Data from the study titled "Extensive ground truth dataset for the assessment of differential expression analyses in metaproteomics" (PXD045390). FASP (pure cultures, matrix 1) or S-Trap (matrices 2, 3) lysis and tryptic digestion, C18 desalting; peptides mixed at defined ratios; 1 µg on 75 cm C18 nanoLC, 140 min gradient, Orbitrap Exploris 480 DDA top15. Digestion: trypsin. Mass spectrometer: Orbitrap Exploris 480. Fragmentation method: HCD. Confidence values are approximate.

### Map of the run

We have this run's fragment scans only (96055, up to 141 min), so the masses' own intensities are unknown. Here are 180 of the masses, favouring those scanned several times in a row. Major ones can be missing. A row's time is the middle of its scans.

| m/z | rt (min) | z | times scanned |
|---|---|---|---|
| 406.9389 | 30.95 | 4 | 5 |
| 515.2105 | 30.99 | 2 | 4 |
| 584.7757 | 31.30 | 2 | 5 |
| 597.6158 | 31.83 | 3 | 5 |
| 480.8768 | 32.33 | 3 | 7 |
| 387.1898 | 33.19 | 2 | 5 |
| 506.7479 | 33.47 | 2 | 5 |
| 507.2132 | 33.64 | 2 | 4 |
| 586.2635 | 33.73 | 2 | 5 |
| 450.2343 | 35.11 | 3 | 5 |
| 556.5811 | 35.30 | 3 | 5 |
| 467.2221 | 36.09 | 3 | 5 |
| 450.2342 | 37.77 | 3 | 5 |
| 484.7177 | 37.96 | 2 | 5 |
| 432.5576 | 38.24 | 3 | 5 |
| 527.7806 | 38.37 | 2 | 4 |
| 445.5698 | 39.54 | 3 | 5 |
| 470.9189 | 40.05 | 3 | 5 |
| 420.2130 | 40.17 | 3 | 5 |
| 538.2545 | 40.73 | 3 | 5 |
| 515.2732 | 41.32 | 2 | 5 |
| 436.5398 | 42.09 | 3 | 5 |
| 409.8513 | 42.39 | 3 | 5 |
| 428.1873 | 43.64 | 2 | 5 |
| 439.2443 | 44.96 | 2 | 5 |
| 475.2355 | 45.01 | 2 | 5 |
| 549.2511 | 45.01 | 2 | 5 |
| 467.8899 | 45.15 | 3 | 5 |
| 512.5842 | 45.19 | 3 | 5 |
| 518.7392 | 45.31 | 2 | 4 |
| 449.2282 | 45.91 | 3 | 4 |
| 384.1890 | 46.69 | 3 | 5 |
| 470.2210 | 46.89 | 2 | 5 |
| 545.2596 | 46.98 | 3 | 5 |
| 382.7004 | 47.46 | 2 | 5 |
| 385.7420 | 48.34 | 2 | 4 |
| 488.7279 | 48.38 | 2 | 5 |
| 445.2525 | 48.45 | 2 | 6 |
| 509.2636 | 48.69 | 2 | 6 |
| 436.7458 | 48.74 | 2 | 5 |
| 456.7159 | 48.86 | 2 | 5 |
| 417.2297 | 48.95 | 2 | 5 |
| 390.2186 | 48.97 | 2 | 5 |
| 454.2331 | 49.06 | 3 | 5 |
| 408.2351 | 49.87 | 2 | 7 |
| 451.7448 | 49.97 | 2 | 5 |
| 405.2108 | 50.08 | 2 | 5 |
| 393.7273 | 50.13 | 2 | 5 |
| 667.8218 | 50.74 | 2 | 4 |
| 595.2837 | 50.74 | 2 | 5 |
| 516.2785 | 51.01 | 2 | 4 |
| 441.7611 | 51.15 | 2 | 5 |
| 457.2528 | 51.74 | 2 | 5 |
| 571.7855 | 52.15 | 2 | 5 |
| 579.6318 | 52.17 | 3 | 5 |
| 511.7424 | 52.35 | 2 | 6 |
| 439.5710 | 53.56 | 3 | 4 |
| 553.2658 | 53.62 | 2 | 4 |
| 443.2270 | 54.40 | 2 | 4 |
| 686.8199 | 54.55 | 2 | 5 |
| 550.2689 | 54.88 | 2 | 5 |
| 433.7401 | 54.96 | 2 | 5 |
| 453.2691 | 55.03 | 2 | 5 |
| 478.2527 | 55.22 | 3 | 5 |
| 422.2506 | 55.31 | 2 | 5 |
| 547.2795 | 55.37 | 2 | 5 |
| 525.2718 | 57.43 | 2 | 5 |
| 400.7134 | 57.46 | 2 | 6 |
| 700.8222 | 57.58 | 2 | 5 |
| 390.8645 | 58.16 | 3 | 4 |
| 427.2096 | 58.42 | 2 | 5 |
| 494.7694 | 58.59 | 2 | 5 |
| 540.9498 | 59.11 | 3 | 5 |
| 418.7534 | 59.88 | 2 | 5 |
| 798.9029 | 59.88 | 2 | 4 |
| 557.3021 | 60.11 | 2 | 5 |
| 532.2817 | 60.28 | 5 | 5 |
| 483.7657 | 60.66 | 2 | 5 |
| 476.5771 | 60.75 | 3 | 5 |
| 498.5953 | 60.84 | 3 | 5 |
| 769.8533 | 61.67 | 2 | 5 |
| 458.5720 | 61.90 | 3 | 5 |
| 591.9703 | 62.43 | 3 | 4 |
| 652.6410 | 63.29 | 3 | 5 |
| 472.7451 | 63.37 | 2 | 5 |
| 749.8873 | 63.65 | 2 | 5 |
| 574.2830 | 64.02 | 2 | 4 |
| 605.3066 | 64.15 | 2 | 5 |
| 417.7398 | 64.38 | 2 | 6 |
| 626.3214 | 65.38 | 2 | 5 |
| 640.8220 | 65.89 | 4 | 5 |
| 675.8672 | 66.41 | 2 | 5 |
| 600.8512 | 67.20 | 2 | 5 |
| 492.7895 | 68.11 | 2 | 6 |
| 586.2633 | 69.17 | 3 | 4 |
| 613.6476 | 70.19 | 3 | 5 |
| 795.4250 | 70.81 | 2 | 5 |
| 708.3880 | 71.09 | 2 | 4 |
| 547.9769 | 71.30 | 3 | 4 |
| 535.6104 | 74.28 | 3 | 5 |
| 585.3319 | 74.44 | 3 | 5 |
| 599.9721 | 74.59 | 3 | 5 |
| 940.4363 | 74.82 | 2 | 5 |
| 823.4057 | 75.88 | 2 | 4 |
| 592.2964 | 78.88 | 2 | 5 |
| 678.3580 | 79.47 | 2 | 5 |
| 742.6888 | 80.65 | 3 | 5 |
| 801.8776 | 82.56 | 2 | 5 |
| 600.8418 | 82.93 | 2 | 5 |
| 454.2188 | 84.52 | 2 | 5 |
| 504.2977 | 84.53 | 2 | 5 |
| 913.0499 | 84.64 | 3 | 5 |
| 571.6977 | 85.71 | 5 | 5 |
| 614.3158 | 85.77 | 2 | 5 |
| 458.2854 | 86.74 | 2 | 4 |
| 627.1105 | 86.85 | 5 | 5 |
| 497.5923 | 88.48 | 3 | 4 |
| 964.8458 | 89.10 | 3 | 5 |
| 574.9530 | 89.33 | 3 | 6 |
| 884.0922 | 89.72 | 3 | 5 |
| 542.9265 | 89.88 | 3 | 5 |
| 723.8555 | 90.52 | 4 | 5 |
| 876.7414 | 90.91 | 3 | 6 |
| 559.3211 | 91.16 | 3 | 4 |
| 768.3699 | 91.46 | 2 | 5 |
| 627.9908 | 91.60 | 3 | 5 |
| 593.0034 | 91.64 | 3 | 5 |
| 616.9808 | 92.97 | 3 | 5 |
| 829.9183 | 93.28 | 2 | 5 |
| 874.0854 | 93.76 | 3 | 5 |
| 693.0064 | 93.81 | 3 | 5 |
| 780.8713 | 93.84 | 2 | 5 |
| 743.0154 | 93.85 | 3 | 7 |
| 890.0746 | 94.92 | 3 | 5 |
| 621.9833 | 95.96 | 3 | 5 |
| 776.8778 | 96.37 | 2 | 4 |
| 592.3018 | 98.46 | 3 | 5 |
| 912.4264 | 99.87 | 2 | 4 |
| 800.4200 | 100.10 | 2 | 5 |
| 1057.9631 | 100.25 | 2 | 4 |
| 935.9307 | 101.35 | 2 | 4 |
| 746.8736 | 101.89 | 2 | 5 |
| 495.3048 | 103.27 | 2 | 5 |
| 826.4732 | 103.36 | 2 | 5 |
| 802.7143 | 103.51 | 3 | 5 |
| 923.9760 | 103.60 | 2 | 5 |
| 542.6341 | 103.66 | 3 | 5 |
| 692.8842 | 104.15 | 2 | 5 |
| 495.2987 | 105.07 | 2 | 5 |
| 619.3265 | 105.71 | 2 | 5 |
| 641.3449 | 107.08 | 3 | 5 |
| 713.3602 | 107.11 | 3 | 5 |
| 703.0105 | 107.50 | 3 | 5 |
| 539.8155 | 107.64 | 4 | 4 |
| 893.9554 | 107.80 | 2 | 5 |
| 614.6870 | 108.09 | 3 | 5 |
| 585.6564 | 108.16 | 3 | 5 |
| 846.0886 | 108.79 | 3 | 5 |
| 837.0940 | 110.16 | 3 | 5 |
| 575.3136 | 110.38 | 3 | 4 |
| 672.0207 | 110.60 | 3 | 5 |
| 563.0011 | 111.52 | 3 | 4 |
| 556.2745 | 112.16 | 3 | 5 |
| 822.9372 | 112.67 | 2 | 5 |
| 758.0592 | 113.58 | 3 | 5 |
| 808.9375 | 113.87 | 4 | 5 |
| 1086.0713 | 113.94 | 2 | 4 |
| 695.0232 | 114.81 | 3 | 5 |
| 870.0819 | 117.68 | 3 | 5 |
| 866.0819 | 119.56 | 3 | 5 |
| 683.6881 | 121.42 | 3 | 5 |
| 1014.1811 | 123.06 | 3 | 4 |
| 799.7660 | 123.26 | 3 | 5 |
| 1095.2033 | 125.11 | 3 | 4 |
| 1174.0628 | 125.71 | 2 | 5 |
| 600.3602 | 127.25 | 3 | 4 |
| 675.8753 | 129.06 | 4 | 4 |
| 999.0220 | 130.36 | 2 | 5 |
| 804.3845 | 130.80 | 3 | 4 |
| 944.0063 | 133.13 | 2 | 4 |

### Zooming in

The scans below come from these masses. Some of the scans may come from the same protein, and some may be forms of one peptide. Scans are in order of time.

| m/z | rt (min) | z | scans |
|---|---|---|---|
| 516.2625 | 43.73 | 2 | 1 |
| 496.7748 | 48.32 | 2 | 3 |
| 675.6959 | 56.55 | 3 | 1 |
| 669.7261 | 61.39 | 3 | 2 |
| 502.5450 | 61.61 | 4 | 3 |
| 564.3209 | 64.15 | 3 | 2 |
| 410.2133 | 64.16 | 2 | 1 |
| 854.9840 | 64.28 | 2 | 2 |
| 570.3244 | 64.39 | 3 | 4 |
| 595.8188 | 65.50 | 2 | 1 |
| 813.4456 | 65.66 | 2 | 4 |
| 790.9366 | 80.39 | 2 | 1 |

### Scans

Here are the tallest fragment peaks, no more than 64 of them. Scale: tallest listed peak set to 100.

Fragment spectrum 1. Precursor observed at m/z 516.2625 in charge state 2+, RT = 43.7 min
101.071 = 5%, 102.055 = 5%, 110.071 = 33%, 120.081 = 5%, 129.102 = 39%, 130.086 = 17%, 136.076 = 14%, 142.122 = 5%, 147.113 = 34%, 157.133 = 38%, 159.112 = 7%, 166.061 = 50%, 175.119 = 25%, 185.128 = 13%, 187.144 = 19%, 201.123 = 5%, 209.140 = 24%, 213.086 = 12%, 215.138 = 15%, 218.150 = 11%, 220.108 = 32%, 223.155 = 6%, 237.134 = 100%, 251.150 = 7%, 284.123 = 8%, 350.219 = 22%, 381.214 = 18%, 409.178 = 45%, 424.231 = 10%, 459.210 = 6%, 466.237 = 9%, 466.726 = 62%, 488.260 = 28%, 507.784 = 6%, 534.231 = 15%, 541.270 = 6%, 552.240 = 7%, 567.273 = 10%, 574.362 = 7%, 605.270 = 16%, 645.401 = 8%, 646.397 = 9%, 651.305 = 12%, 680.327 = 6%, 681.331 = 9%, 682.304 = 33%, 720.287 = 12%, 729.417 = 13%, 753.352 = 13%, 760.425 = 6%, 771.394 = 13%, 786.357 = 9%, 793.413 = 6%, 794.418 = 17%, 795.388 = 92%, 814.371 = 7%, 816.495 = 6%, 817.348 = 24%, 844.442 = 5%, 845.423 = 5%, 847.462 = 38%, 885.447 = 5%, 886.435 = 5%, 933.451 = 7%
Top candidate: VHLDADYAK 99%
From: Sensor protein FixL (fixL, Q1M8Y0, Rhizobium johnstonii)
Fragment assignments: 147.113 y1, 218.150 y2, 381.214 y3, 567.273 y5, 682.304 y6, 795.388 y7, 466.726 y8 2+, 237.134 b2, 350.219 b3, 651.305 b6, 814.371 b7, 129.102 y1-H2O, 130.086 y1-NH3, 201.123 y2-NH3, 209.140 a2, 223.155 internal-HL-CO, 251.150 internal-HL, 110.071 H immonium, 136.076 Y immonium

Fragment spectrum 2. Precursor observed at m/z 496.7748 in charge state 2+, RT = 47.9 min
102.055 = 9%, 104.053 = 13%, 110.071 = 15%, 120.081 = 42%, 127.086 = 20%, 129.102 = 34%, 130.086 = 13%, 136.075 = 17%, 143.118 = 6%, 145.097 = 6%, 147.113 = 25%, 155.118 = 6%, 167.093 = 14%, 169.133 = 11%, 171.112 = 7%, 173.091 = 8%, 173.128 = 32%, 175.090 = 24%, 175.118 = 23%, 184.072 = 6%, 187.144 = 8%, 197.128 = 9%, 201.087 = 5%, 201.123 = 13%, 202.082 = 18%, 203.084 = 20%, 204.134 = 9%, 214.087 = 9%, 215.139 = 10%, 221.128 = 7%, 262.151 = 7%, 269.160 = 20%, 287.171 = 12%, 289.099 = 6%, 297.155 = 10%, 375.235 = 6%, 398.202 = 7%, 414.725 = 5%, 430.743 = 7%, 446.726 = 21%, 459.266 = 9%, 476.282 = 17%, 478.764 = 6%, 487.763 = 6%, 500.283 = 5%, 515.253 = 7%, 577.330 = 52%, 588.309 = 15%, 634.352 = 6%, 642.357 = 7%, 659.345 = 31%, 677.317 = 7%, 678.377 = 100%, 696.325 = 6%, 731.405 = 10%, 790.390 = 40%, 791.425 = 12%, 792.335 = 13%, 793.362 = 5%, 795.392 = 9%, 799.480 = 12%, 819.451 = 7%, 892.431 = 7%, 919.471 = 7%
Top candidate: GGSLTTTISR 99%
From: Sensor protein FixL (fixL, Q1M8Y0, Rhizobium johnstonii)
Fragment assignments: 175.118 y1, 262.151 y2, 375.235 y3, 476.282 y4, 577.330 y5, 678.377 y6, 202.082 b3, 430.743 y8-H2O 2+, 184.072 b3-H2O, 297.155 b4-H2O, 398.202 b5-H2O, 487.763 p-H2O 2+

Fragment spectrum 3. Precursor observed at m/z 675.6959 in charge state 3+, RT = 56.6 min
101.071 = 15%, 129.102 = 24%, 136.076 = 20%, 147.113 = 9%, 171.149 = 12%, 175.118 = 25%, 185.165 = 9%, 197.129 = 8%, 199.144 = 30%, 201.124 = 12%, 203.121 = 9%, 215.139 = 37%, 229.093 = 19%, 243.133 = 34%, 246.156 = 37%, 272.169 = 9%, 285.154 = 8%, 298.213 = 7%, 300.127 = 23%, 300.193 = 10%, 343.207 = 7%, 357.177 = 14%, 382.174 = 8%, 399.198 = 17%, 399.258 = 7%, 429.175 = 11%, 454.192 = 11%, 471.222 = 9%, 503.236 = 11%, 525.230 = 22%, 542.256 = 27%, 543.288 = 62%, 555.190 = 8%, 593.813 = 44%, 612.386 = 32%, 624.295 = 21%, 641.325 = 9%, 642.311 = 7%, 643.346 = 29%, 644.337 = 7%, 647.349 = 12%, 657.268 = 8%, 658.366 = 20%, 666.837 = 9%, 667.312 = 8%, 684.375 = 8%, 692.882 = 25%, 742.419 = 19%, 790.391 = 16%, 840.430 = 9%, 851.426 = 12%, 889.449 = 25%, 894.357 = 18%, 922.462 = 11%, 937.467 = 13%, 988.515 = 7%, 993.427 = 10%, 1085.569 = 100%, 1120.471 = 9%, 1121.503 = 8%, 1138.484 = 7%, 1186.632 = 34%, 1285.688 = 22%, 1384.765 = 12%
Top candidate: LENNAVVVTPVNQTK(cam)DAR 70%; LENNAVVVTPVNQTKD(cam)AR 5%
The site of the modification is ambiguous.
From: Large ribosomal subunit protein uL6 (rplF, Q1MIC6, Rhizobium johnstonii), if the peptide is right
Fragment assignments under the best match: 175.118 y1, 246.156 y2, 647.349 y5, 889.449 y7, 988.515 y8, 1085.569 y9, 543.288 y9 2+, 593.813 y10 2+, 1285.688 y11, 643.346 y11 2+, 1384.765 y12, 692.882 y12 2+, 742.419 y13 2+, 243.133 b2, 357.177 b3, 471.222 b4, 542.256 b5, 641.325 b6, 684.375 y12-NH3 2+, 454.192 b4-NH3, 525.230 b5-NH3, 624.295 b6-NH3, 215.139 a2, 171.149 internal-VV-CO, 197.129 internal-PV, 199.144 internal-VV, 201.124 internal-VT, 229.093 internal-NN, 285.154 internal-NAV, 298.213 internal-VVV, 300.193 internal-VVT, 399.198 internal-NNAV, 399.258 internal-VVVT, 429.175 internal-ENNA, 101.071 Q immonium

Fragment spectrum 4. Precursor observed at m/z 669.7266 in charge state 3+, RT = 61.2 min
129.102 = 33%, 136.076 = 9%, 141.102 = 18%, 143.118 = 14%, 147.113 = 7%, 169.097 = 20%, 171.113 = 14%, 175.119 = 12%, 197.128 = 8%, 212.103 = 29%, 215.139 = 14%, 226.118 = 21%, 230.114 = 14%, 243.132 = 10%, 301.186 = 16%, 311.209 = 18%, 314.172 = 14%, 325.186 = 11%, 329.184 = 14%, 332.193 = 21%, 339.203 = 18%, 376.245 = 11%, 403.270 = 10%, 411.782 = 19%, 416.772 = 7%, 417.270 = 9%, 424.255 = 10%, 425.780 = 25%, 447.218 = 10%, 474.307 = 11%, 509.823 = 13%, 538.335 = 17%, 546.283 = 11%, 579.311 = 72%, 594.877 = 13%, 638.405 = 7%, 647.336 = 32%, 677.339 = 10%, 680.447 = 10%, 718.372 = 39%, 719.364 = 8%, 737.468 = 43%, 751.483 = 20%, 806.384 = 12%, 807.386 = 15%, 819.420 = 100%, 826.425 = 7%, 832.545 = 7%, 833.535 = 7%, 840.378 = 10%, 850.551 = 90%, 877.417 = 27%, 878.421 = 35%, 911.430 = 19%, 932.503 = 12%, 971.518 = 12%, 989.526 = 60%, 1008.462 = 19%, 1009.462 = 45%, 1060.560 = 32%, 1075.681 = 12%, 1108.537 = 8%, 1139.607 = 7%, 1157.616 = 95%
Top candidate: IGKKPVQVPAGITATVDGQK 99%
From: Large ribosomal subunit protein uL6 (rplF, Q1MIC6, Rhizobium johnstonii)
Fragment assignments: 147.113 y1, 332.193 y3, 447.218 y4, 546.283 y5, 647.336 y6, 718.372 y7, 819.420 y8, 932.503 y9, 989.526 y10, 1060.560 y11, 1157.616 y12, 579.311 y12 2+, 171.113 b2, 751.483 b7, 376.245 b7 2+, 850.551 b8, 425.780 b8 2+, 474.307 b9 2+, 509.823 b10 2+, 538.335 b11 2+, 594.877 b12 2+, 129.102 y1-H2O, 971.518 y10-H2O, 1139.607 y12-H2O, 141.102 b3-H2O 2+, 832.545 b8-H2O, 416.772 b8-H2O 2+, 417.270 b8-NH3 2+, 143.118 a2, 169.097 internal-PA, 197.128 internal-PV, 215.139 internal-IT, 226.118 internal-PAG, 325.186 internal-PVQ, 339.203 internal-PAGI, 424.255 internal-PVQV
Apparently also in the isolation window: ASAVMAEC(cam)SALAR (2+, m/z 668.82): 175.119 y1, 230.114 b3, 329.184 b4, 677.339 y6, 806.384 y7, 877.417 y8, 1008.462 y9

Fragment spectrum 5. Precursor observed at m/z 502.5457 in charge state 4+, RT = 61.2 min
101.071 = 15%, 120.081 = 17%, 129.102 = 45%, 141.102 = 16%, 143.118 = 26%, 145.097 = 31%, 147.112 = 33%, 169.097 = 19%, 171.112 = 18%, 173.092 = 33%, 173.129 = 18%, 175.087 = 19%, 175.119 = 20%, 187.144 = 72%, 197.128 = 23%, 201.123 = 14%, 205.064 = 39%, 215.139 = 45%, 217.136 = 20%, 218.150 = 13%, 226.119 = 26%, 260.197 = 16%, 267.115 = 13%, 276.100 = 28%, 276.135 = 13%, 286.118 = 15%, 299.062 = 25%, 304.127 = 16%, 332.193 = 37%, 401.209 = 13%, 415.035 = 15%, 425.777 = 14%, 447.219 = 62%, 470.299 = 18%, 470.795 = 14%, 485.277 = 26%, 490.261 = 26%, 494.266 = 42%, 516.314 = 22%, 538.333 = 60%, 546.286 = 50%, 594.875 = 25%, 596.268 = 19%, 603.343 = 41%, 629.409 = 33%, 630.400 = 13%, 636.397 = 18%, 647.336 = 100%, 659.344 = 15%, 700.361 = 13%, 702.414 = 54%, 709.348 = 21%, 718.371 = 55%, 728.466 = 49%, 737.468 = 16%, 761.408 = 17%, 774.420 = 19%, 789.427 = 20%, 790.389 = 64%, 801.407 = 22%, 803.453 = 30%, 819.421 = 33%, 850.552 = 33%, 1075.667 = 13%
Same neutral mass as scan 4, in a different charge state and at about the same time. Recurring here: that scan's b12 2+, y1, y3, y4, y5, y6, y7 and y8.
Top candidate: IGKKPVQVPAGITATVDGQK 99%
From: Large ribosomal subunit protein uL6 (rplF, Q1MIC6, Rhizobium johnstonii)
Fragment assignments: 147.112 y1, 332.193 y3, 447.219 y4, 546.286 y5, 647.336 y6, 718.371 y7, 819.421 y8, 171.112 b2, 850.552 b8, 425.777 b8 2+, 1075.667 b11, 538.333 b11 2+, 594.875 b12 2+, 129.102 y1-H2O, 700.361 y7-H2O, 801.407 y8-H2O, 401.209 y8-H2O 2+, 141.102 b3-H2O 2+, 636.397 b13-H2O 2+, 143.118 a2, 226.119 internal-PAG, 101.071 Q immonium

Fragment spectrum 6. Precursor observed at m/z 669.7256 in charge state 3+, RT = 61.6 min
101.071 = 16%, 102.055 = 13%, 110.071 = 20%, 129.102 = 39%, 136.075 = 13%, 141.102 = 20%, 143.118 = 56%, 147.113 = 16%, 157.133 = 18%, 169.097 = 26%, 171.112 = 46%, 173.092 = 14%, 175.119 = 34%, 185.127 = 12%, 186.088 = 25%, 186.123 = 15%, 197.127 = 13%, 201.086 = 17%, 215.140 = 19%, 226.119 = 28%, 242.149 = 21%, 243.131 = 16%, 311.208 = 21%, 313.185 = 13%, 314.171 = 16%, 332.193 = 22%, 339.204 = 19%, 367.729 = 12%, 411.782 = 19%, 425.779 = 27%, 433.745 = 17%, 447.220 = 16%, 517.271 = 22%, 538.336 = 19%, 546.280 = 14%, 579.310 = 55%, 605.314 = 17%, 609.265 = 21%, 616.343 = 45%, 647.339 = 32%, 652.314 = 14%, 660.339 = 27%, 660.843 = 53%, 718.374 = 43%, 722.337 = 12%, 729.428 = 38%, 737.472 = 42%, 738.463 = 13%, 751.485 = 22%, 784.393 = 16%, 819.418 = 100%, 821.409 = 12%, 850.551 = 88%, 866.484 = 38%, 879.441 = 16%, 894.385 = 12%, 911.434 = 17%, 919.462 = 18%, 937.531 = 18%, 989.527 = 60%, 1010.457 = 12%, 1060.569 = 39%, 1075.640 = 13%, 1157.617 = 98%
Same neutral mass as scan 5, at another charge and at about the same time. The peaks in common include scan 5's b8 2+, b11 2+, y1, y3, y4, y6, y7 and y8.
Top candidate: IGKKPVQVPAGITATVDGQK 99%
From: Large ribosomal subunit protein uL6 (rplF, Q1MIC6, Rhizobium johnstonii)
Fragment assignments: 147.113 y1, 332.193 y3, 447.220 y4, 647.339 y6, 718.374 y7, 819.418 y8, 989.527 y10, 1060.569 y11, 1157.617 y12, 579.310 y12 2+, 171.112 b2, 751.485 b7, 850.551 b8, 425.779 b8 2+, 538.336 b11 2+, 129.102 y1-H2O, 141.102 b3-H2O 2+, 367.729 b7-NH3 2+, 143.118 a2, 169.097 internal-PA, 173.092 internal-TA, 186.088 internal-GQ, 186.123 internal-GK, 197.127 internal-PV, 215.140 internal-IT, 226.119 internal-PAG, 242.149 internal-AGI, 339.204 internal-PAGI, 101.071 Q immonium

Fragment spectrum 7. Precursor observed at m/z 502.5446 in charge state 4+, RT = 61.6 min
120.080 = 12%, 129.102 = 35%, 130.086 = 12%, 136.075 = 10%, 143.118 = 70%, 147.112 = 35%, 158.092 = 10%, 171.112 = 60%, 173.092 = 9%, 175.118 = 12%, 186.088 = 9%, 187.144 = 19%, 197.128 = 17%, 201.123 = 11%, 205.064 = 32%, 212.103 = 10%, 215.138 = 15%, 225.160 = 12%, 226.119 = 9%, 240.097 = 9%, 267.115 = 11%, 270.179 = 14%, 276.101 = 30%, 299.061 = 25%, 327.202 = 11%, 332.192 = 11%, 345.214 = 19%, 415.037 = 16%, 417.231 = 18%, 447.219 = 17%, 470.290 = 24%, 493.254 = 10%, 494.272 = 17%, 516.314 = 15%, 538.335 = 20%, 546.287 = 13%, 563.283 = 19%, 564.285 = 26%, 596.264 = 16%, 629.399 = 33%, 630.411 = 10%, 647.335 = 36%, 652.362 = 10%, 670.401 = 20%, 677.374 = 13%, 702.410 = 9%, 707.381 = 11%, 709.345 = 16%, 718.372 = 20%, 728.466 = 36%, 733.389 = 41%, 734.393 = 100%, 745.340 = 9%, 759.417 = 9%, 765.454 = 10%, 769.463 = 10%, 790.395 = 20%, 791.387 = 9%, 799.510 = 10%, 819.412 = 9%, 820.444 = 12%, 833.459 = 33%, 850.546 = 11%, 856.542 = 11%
The same precursor as scan 5 and at about the same time. Shared peaks include that scan's b11 2+, y1, y3, y4, y5, y6, y7 and y8.
Top candidate: IGKKPVQVPAGITATVDGQK 99%
From: Large ribosomal subunit protein uL6 (rplF, Q1MIC6, Rhizobium johnstonii)
Fragment assignments: 147.112 y1, 332.192 y3, 447.219 y4, 546.287 y5, 647.335 y6, 718.372 y7, 819.412 y8, 171.112 b2, 850.546 b8, 538.335 b11 2+, 129.102 y1-H2O, 130.086 y1-NH3, 143.118 a2, 226.119 internal-PAG
Apparently also in the isolation window: GLVGIAM(ox)PTK (2+, m/z 501.79): 270.179 b3, 327.202 b4, 345.214 y3, 563.283 y5, 733.389 y7

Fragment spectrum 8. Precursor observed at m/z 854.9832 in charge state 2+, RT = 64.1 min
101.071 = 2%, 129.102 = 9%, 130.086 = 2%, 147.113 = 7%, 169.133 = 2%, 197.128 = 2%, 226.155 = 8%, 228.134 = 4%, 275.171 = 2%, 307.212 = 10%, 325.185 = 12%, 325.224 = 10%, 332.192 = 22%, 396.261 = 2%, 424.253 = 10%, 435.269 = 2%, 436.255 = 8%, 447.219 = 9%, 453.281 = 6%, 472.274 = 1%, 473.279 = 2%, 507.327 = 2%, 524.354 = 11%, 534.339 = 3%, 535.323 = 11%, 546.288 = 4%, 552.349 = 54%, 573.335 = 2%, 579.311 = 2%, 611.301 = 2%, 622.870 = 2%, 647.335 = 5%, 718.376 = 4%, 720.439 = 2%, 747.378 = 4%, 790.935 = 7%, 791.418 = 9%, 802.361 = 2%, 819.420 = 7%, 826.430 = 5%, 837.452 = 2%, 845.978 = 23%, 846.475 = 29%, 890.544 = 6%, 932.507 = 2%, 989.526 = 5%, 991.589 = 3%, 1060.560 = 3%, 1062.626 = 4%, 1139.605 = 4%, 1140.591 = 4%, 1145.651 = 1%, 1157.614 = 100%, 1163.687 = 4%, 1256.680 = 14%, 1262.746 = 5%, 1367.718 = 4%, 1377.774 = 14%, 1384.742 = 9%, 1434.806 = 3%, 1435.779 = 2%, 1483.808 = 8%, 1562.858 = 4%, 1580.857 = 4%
Compared with scan 7, this peptide measures about 298.20 Da lighter. Shared peaks include that scan's y1, y3, y4, y5, y6, y7 and y8. Shifted by that mass: that scan's b8 to 552.349 (b5 here).
Top candidate: KPVQVPAGITATVDGQK 99%
From: Large ribosomal subunit protein uL6 (rplF, Q1MIC6, Rhizobium johnstonii)
Fragment assignments: 147.113 y1, 275.171 y2, 332.192 y3, 447.219 y4, 546.288 y5, 647.335 y6, 718.376 y7, 819.420 y8, 932.507 y9, 989.526 y10, 1060.560 y11, 1157.614 y12, 579.311 y12 2+, 1256.680 y13, 1384.742 y14, 1483.808 y15, 1580.857 y16, 790.935 y16 2+, 226.155 b2, 325.224 b3, 453.281 b4, 552.349 b5, 720.439 b7, 890.544 b9, 991.589 b10, 1062.626 b11, 1163.687 b12, 1262.746 b13, 1377.774 b14, 1562.858 b16, 129.102 y1-H2O, 130.086 y1-NH3, 1139.605 y12-H2O, 1140.591 y12-NH3, 1367.718 y14-NH3, 307.212 b3-H2O, 435.269 b4-H2O, 436.255 b4-NH3, 534.339 b5-H2O, 535.323 b5-NH3, 573.335 b12-H2O 2+, 622.870 b13-H2O 2+, 524.354 a5, 845.978 p-H2O 2+, 846.475 p-NH3 2+, 169.133 internal-PV-CO, 197.128 internal-PV, 228.134 internal-VQ, 325.185 internal-PVQ, 424.253 internal-PVQV, 101.071 Q immonium

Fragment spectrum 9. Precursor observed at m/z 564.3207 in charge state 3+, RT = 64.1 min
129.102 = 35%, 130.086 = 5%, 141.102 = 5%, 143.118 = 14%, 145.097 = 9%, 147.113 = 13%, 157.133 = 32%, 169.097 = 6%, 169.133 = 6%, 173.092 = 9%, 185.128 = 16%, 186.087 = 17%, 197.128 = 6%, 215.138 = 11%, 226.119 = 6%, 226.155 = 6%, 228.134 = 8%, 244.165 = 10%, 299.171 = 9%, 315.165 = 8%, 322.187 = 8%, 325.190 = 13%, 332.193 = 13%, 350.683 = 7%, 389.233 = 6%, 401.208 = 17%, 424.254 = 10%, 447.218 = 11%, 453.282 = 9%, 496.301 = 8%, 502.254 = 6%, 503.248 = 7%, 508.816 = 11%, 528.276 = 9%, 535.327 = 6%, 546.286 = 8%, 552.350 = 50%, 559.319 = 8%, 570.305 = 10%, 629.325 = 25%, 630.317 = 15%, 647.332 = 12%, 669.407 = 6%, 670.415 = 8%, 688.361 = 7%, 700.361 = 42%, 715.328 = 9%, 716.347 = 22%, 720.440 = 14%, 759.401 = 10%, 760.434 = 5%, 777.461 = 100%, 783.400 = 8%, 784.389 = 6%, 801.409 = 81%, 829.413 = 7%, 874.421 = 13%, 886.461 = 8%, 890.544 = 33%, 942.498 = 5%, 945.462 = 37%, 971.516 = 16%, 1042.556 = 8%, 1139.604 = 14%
Compared with scan 8, the neutral mass is about 18.01 Da lighter. Recurring here: that scan's b4, b5, b7, b9, y1, y3, y4 and y5. Moved by the same mass: scan 8's y6 to 629.325, y7 to 700.361, y8 to 801.409, y10 to 971.516, y11 to 1042.556.
Top candidate: KPVQVPAGITAT(-h2o)VDGQK 80%
From: Large ribosomal subunit protein uL6 (rplF, Q1MIC6, Rhizobium johnstonii), if the peptide is right
Fragment assignments: 147.113 y1, 332.193 y3, 447.218 y4, 546.286 y5, 629.325 y6, 315.165 y6 2+, 700.361 y7, 350.683 y7 2+, 801.409 y8, 401.208 y8 2+, 971.516 y10, 1042.556 y11, 1139.604 y12, 570.305 y12 2+, 226.155 b2, 453.282 b4, 552.350 b5, 720.440 b7, 777.461 b8, 389.233 b8 2+, 890.544 b9, 496.301 b10 2+, 129.102 y1-H2O, 130.086 y1-NH3, 528.276 y5-H2O, 783.400 y8-H2O, 784.389 y8-NH3, 535.327 b5-NH3, 760.434 b8-NH3, 141.102 internal-PA-CO, 145.097 internal-TA-CO, 169.097 internal-PA, 169.133 internal-PV-CO, 173.092 internal-TA, 186.087 internal-GQ, 197.128 internal-PV, 215.138 internal-IT, 226.119 internal-PAG, 228.134 internal-VQ, 424.254 internal-PVQV

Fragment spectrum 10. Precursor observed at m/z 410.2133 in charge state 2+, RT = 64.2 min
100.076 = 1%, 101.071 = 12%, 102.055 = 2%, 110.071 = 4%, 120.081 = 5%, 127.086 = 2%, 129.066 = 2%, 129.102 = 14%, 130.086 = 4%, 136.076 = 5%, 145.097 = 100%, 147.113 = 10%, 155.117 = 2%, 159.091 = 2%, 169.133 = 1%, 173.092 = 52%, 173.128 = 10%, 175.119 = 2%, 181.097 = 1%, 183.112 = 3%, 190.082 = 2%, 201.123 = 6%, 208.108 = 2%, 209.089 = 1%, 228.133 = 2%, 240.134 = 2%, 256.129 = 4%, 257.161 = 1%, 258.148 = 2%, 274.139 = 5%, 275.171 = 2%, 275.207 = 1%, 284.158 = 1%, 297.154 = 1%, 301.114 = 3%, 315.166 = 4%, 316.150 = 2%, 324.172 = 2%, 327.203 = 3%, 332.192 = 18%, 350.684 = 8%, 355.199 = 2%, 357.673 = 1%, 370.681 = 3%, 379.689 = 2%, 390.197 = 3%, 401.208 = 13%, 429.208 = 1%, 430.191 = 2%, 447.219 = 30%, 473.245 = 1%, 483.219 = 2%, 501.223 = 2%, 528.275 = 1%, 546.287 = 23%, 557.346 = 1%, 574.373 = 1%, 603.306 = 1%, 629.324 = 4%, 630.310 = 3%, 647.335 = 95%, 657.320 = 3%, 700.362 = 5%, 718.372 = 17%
Relative to scan 8, the neutral mass is about 889.54 Da lighter. Recurring here: that scan's y1, y2, y3, y4, y5, y6 and y7. Moved by the same mass: that scan's b11 to 173.092 (b2 here), b12 to 274.139 (b3 here).
Top candidate: TATVDGQK 99%
From: Large ribosomal subunit protein uL6 (rplF, Q1MIC6, Rhizobium johnstonii)
Fragment assignments: 147.113 y1, 275.171 y2, 332.192 y3, 447.219 y4, 546.287 y5, 647.335 y6, 324.172 y6 2+, 718.372 y7, 173.092 b2, 274.139 b3, 129.102 y1-H2O, 130.086 y1-NH3, 257.161 y2-H2O, 315.166 y3-NH3, 429.208 y4-H2O, 430.191 y4-NH3, 528.275 y5-H2O, 629.324 y6-H2O, 630.310 y6-NH3, 700.362 y7-H2O, 350.684 y7-H2O 2+, 256.129 b3-H2O, 355.199 b4-H2O, 145.097 a2, 401.208 p-H2O 2+, 173.128 internal-TV-CO, 183.112 internal-TV-H2O, 201.123 internal-TV, 301.114 internal-DGQ, 316.150 internal-TVD, 101.071 Q immonium

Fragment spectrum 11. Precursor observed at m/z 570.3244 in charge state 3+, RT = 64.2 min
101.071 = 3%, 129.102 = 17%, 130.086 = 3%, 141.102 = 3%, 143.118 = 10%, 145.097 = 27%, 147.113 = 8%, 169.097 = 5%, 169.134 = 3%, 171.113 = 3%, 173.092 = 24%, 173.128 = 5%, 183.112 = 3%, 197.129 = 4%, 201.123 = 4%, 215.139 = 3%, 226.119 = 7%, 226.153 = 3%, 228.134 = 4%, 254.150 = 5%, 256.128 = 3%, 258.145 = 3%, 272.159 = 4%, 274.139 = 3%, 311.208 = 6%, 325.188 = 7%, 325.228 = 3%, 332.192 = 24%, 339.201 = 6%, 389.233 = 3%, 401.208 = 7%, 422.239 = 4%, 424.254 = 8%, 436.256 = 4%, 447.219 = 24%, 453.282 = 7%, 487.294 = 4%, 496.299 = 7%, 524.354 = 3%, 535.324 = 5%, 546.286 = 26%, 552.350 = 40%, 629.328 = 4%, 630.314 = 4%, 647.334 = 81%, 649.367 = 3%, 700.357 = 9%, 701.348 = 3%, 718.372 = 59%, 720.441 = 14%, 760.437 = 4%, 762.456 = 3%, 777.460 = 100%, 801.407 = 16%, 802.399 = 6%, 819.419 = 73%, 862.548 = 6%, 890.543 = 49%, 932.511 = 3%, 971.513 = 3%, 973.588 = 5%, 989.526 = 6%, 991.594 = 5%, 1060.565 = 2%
Same neutral mass as scan 8, in a different charge state and at about the same time. The peaks in common include that scan's y4, y5, y6, y7, y8, y9, y10 and y11.
Top candidate: KPVQVPAGITATVDGQK 99%
From: Large ribosomal subunit protein uL6 (rplF, Q1MIC6, Rhizobium johnstonii)
Fragment assignments: 147.113 y1, 332.192 y3, 447.219 y4, 546.286 y5, 647.334 y6, 718.372 y7, 819.419 y8, 932.511 y9, 989.526 y10, 1060.565 y11, 226.153 b2, 453.282 b4, 552.350 b5, 720.441 b7, 777.460 b8, 389.233 b8 2+, 890.543 b9, 991.594 b10, 496.299 b10 2+, 129.102 y1-H2O, 130.086 y1-NH3, 258.145 y2-NH3, 629.328 y6-H2O, 630.314 y6-NH3, 700.357 y7-H2O, 701.348 y7-NH3, 801.407 y8-H2O, 802.399 y8-NH3, 401.208 y8-H2O 2+, 971.513 y10-H2O, 436.256 b4-NH3, 535.324 b5-NH3, 760.437 b8-NH3, 973.588 b10-H2O, 487.294 b10-H2O 2+, 524.354 a5, 862.548 a9, 141.102 internal-PA-CO, 143.118 internal-GI-CO, 145.097 internal-TA-CO, 169.097 internal-PA, 169.134 internal-PV-CO, 171.113 internal-GI, 173.092 internal-TA, 173.128 internal-TV-CO, 183.112 internal-TV-H2O, 197.129 internal-PV, 201.123 internal-TV, 215.139 internal-IT, 226.119 internal-PAG, 228.134 internal-VQ, 254.150 internal-GIT-H2O, 256.128 internal-TAT-H2O, 272.159 internal-GIT, 274.139 internal-TAT, 325.188 internal-PVQ, 339.201 internal-PAGI, 424.254 internal-PVQV, 101.071 Q immonium

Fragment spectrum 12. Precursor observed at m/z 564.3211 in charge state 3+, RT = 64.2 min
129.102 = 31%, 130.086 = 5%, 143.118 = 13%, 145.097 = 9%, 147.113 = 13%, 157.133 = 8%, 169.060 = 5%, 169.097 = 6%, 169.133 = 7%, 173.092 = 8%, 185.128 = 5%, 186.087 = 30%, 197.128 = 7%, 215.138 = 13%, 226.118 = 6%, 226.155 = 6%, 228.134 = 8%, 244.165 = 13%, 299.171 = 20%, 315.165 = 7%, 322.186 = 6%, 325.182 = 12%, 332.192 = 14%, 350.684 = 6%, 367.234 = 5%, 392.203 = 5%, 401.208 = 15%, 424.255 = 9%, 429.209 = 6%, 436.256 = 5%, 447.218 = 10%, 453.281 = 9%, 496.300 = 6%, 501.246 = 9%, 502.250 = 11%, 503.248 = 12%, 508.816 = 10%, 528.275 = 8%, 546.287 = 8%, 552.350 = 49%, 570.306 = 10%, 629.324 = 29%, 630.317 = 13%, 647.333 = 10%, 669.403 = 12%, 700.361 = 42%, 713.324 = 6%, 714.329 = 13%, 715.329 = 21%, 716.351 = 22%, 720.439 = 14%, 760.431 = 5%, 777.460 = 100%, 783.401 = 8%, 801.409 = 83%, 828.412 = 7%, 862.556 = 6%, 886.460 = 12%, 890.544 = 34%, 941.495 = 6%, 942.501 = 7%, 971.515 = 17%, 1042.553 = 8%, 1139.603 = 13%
Compared with scan 11, this peptide measures about 18.01 Da lighter. Recurring here: that scan's b7, b8, b9, b10 2+, y1, y3, y4 and y5. Moved by the same mass: scan 11's y6 to 629.324, y7 to 700.361, y8 to 801.409, y10 to 971.515, y11 to 1042.553.
Top candidate: KPVQVPAGITAT(-h2o)VDGQK 75%; KPVQVPAGITATVD(-h2o)GQK 10%
The site of the modification is ambiguous.
From: Large ribosomal subunit protein uL6 (rplF, Q1MIC6, Rhizobium johnstonii)
Fragment assignments under the best match: 147.113 y1, 332.192 y3, 447.218 y4, 546.287 y5, 629.324 y6, 315.165 y6 2+, 700.361 y7, 350.684 y7 2+, 801.409 y8, 401.208 y8 2+, 971.515 y10, 1042.553 y11, 1139.603 y12, 570.306 y12 2+, 226.155 b2, 453.281 b4, 552.350 b5, 720.439 b7, 777.460 b8, 890.544 b9, 496.300 b10 2+, 129.102 y1-H2O, 130.086 y1-NH3, 429.209 y4-H2O, 528.275 y5-H2O, 783.401 y8-H2O, 392.203 y8-H2O 2+, 436.256 b4-NH3, 760.431 b8-NH3, 145.097 internal-TA-CO, 169.097 internal-PA, 169.133 internal-PV-CO, 173.092 internal-TA, 186.087 internal-GQ, 197.128 internal-PV, 215.138 internal-IT, 226.118 internal-PAG, 228.134 internal-VQ, 424.255 internal-PVQV

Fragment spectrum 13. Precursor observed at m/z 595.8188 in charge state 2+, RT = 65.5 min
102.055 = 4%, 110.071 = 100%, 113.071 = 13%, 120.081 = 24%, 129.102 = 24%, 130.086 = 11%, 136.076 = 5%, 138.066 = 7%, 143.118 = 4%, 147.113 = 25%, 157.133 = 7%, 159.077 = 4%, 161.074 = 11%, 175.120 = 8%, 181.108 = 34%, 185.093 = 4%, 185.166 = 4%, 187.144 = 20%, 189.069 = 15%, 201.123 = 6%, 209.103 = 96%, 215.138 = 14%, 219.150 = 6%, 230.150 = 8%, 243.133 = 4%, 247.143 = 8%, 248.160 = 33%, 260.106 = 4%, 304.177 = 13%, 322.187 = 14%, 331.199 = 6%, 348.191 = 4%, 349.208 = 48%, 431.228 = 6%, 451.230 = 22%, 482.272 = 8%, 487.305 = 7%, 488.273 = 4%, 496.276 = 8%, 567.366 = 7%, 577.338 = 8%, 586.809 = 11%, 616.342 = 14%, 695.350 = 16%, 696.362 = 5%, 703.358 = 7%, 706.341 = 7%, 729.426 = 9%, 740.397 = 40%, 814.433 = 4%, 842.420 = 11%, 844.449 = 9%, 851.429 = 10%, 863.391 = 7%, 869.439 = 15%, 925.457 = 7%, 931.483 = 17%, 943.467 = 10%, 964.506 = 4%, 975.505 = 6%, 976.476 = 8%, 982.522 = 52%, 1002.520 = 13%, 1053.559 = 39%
Top candidate: HAIEPFFTTK 90%
From: Sensor protein FixL (fixL, Q1M8Y0, Rhizobium johnstonii)
Fragment assignments: 147.113 y1, 248.160 y2, 349.208 y3, 496.276 y4, 740.397 y6, 869.439 y7, 982.522 y8, 1053.559 y9, 209.103 b2, 322.187 b3, 451.230 b4, 695.350 b6, 842.420 b7, 943.467 b8, 129.102 y1-H2O, 130.086 y1-NH3, 230.150 y2-H2O, 331.199 y3-H2O, 851.429 y7-H2O, 964.506 y8-H2O, 304.177 b3-H2O, 925.457 b8-H2O, 181.108 a2, 586.809 p-H2O 2+, 215.138 internal-IE-CO, 243.133 internal-IE, 102.055 E immonium, 110.071 H immonium, 120.081 F immonium

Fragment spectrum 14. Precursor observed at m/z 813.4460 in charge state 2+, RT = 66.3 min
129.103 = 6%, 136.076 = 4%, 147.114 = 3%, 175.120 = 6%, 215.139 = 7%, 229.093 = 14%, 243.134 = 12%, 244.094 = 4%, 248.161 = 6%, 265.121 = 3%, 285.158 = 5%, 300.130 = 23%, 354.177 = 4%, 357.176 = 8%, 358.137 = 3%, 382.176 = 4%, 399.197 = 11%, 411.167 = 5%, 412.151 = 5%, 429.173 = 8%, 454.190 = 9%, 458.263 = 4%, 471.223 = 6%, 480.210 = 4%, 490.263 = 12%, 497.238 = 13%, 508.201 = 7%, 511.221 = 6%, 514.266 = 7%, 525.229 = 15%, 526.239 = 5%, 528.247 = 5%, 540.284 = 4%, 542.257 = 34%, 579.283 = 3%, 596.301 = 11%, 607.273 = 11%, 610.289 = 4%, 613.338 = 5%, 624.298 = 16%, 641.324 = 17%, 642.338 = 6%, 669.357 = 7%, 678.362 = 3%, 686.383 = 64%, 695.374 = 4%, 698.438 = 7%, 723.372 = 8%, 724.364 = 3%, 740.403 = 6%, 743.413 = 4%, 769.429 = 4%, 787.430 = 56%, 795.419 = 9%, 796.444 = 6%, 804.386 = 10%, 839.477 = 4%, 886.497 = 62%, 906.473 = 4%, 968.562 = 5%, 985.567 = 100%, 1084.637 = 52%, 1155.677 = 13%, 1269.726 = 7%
Top candidate: LENNAVVVTPVNQTK 99%
From: Large ribosomal subunit protein uL6 (rplF, Q1MIC6, Rhizobium johnstonii)
Fragment assignments: 147.114 y1, 248.161 y2, 490.263 y4, 686.383 y6, 787.430 y7, 886.497 y8, 985.567 y9, 1084.637 y10, 1155.677 y11, 1269.726 y12, 243.134 b2, 357.176 b3, 471.223 b4, 542.257 b5, 641.324 b6, 740.403 b7, 839.477 b8, 129.103 y1-H2O, 669.357 y6-NH3, 769.429 y7-H2O, 454.190 b4-NH3, 525.229 b5-NH3, 624.298 b6-NH3, 723.372 b7-NH3, 215.139 a2, 514.266 a5, 229.093 internal-NN, 244.094 internal-EN, 285.158 internal-NAV, 300.130 internal-NNA, 358.137 internal-ENN, 399.197 internal-NNAV, 429.173 internal-ENNA

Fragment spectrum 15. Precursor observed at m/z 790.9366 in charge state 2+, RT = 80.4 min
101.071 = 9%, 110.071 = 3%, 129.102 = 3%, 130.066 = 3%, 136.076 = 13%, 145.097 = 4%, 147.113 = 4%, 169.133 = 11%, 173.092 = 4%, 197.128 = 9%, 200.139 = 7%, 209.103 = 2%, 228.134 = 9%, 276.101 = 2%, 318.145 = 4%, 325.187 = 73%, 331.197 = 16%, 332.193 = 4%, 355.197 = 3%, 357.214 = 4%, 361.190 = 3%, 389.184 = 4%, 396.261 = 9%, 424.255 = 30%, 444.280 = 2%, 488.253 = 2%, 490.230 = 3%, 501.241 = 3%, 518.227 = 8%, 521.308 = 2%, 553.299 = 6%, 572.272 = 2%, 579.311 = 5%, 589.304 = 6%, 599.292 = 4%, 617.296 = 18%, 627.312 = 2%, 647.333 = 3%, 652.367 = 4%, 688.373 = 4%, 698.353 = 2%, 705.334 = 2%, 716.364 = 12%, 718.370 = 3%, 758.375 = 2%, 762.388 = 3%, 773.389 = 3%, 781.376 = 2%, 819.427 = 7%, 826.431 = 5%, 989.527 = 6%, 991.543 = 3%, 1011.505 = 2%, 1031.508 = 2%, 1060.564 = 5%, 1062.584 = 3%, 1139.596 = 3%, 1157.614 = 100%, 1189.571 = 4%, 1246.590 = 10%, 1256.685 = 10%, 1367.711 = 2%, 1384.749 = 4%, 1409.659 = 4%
Against scan 11, this peptide measures about 128.09 Da lighter. The peaks in common include that scan's y1, y3, y6, y7, y8, y10 and y11. Shifted by that mass: that scan's b4 to 325.187 (b3 here), b5 to 424.255 (b4 here).
Top candidate: PVQVPAGITATVDGQK 99%
From: Large ribosomal subunit protein uL6 (rplF, Q1MIC6, Rhizobium johnstonii)
Fragment assignments: 147.113 y1, 332.193 y3, 647.333 y6, 718.370 y7, 819.427 y8, 989.527 y10, 1060.564 y11, 1157.614 y12, 579.311 y12 2+, 1256.685 y13, 1384.749 y14, 197.128 b2, 325.187 b3, 424.255 b4, 521.308 b5, 129.102 y1-H2O, 1139.596 y12-H2O, 1367.711 y14-NH3, 169.133 a2, 396.261 a4, 145.097 internal-TA-CO, 173.092 internal-TA, 200.139 internal-VQ-CO, 228.134 internal-VQ, 101.071 Q immonium

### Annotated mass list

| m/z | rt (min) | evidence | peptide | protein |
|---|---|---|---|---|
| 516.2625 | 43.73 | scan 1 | VHLDADYAK | fixL |
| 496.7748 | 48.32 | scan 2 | GGSLTTTISR | fixL |
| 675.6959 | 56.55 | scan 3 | LENNAVVVTPVNQTK(cam)DAR (uncertain) | rplF, if the peptide is right |
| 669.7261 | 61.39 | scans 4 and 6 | IGKKPVQVPAGITATVDGQK | rplF |
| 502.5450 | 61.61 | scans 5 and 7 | IGKKPVQVPAGITATVDGQK | rplF |
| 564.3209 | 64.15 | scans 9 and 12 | KPVQVPAGITAT(-h2o)VDGQK (uncertain) | rplF, if the peptide is right |
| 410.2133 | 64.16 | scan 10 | TATVDGQK | rplF |
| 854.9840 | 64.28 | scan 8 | KPVQVPAGITATVDGQK | rplF |
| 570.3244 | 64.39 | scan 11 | KPVQVPAGITATVDGQK | rplF |
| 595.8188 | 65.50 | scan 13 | HAIEPFFTTK | fixL |
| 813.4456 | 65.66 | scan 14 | LENNAVVVTPVNQTK | rplF |
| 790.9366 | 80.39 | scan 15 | PVQVPAGITATVDGQK | rplF |

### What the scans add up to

- Scans 1, 2 and 13: 3 peptides of Sensor protein FixL (fixL, Q1M8Y0, Rhizobium johnstonii). These scans cover residues 399-417 and 446-455 of its 641 residues.
- Scans 4, 5, 6, 7, 8, 10, 11, 12, 14 and 15: 5 peptides of Large ribosomal subunit protein uL6 (rplF, Q1MIC6, Rhizobium johnstonii). These scans cover residues 4-23 and 45-59 of its 177 residues. Scans 3 and 9 may belong here too.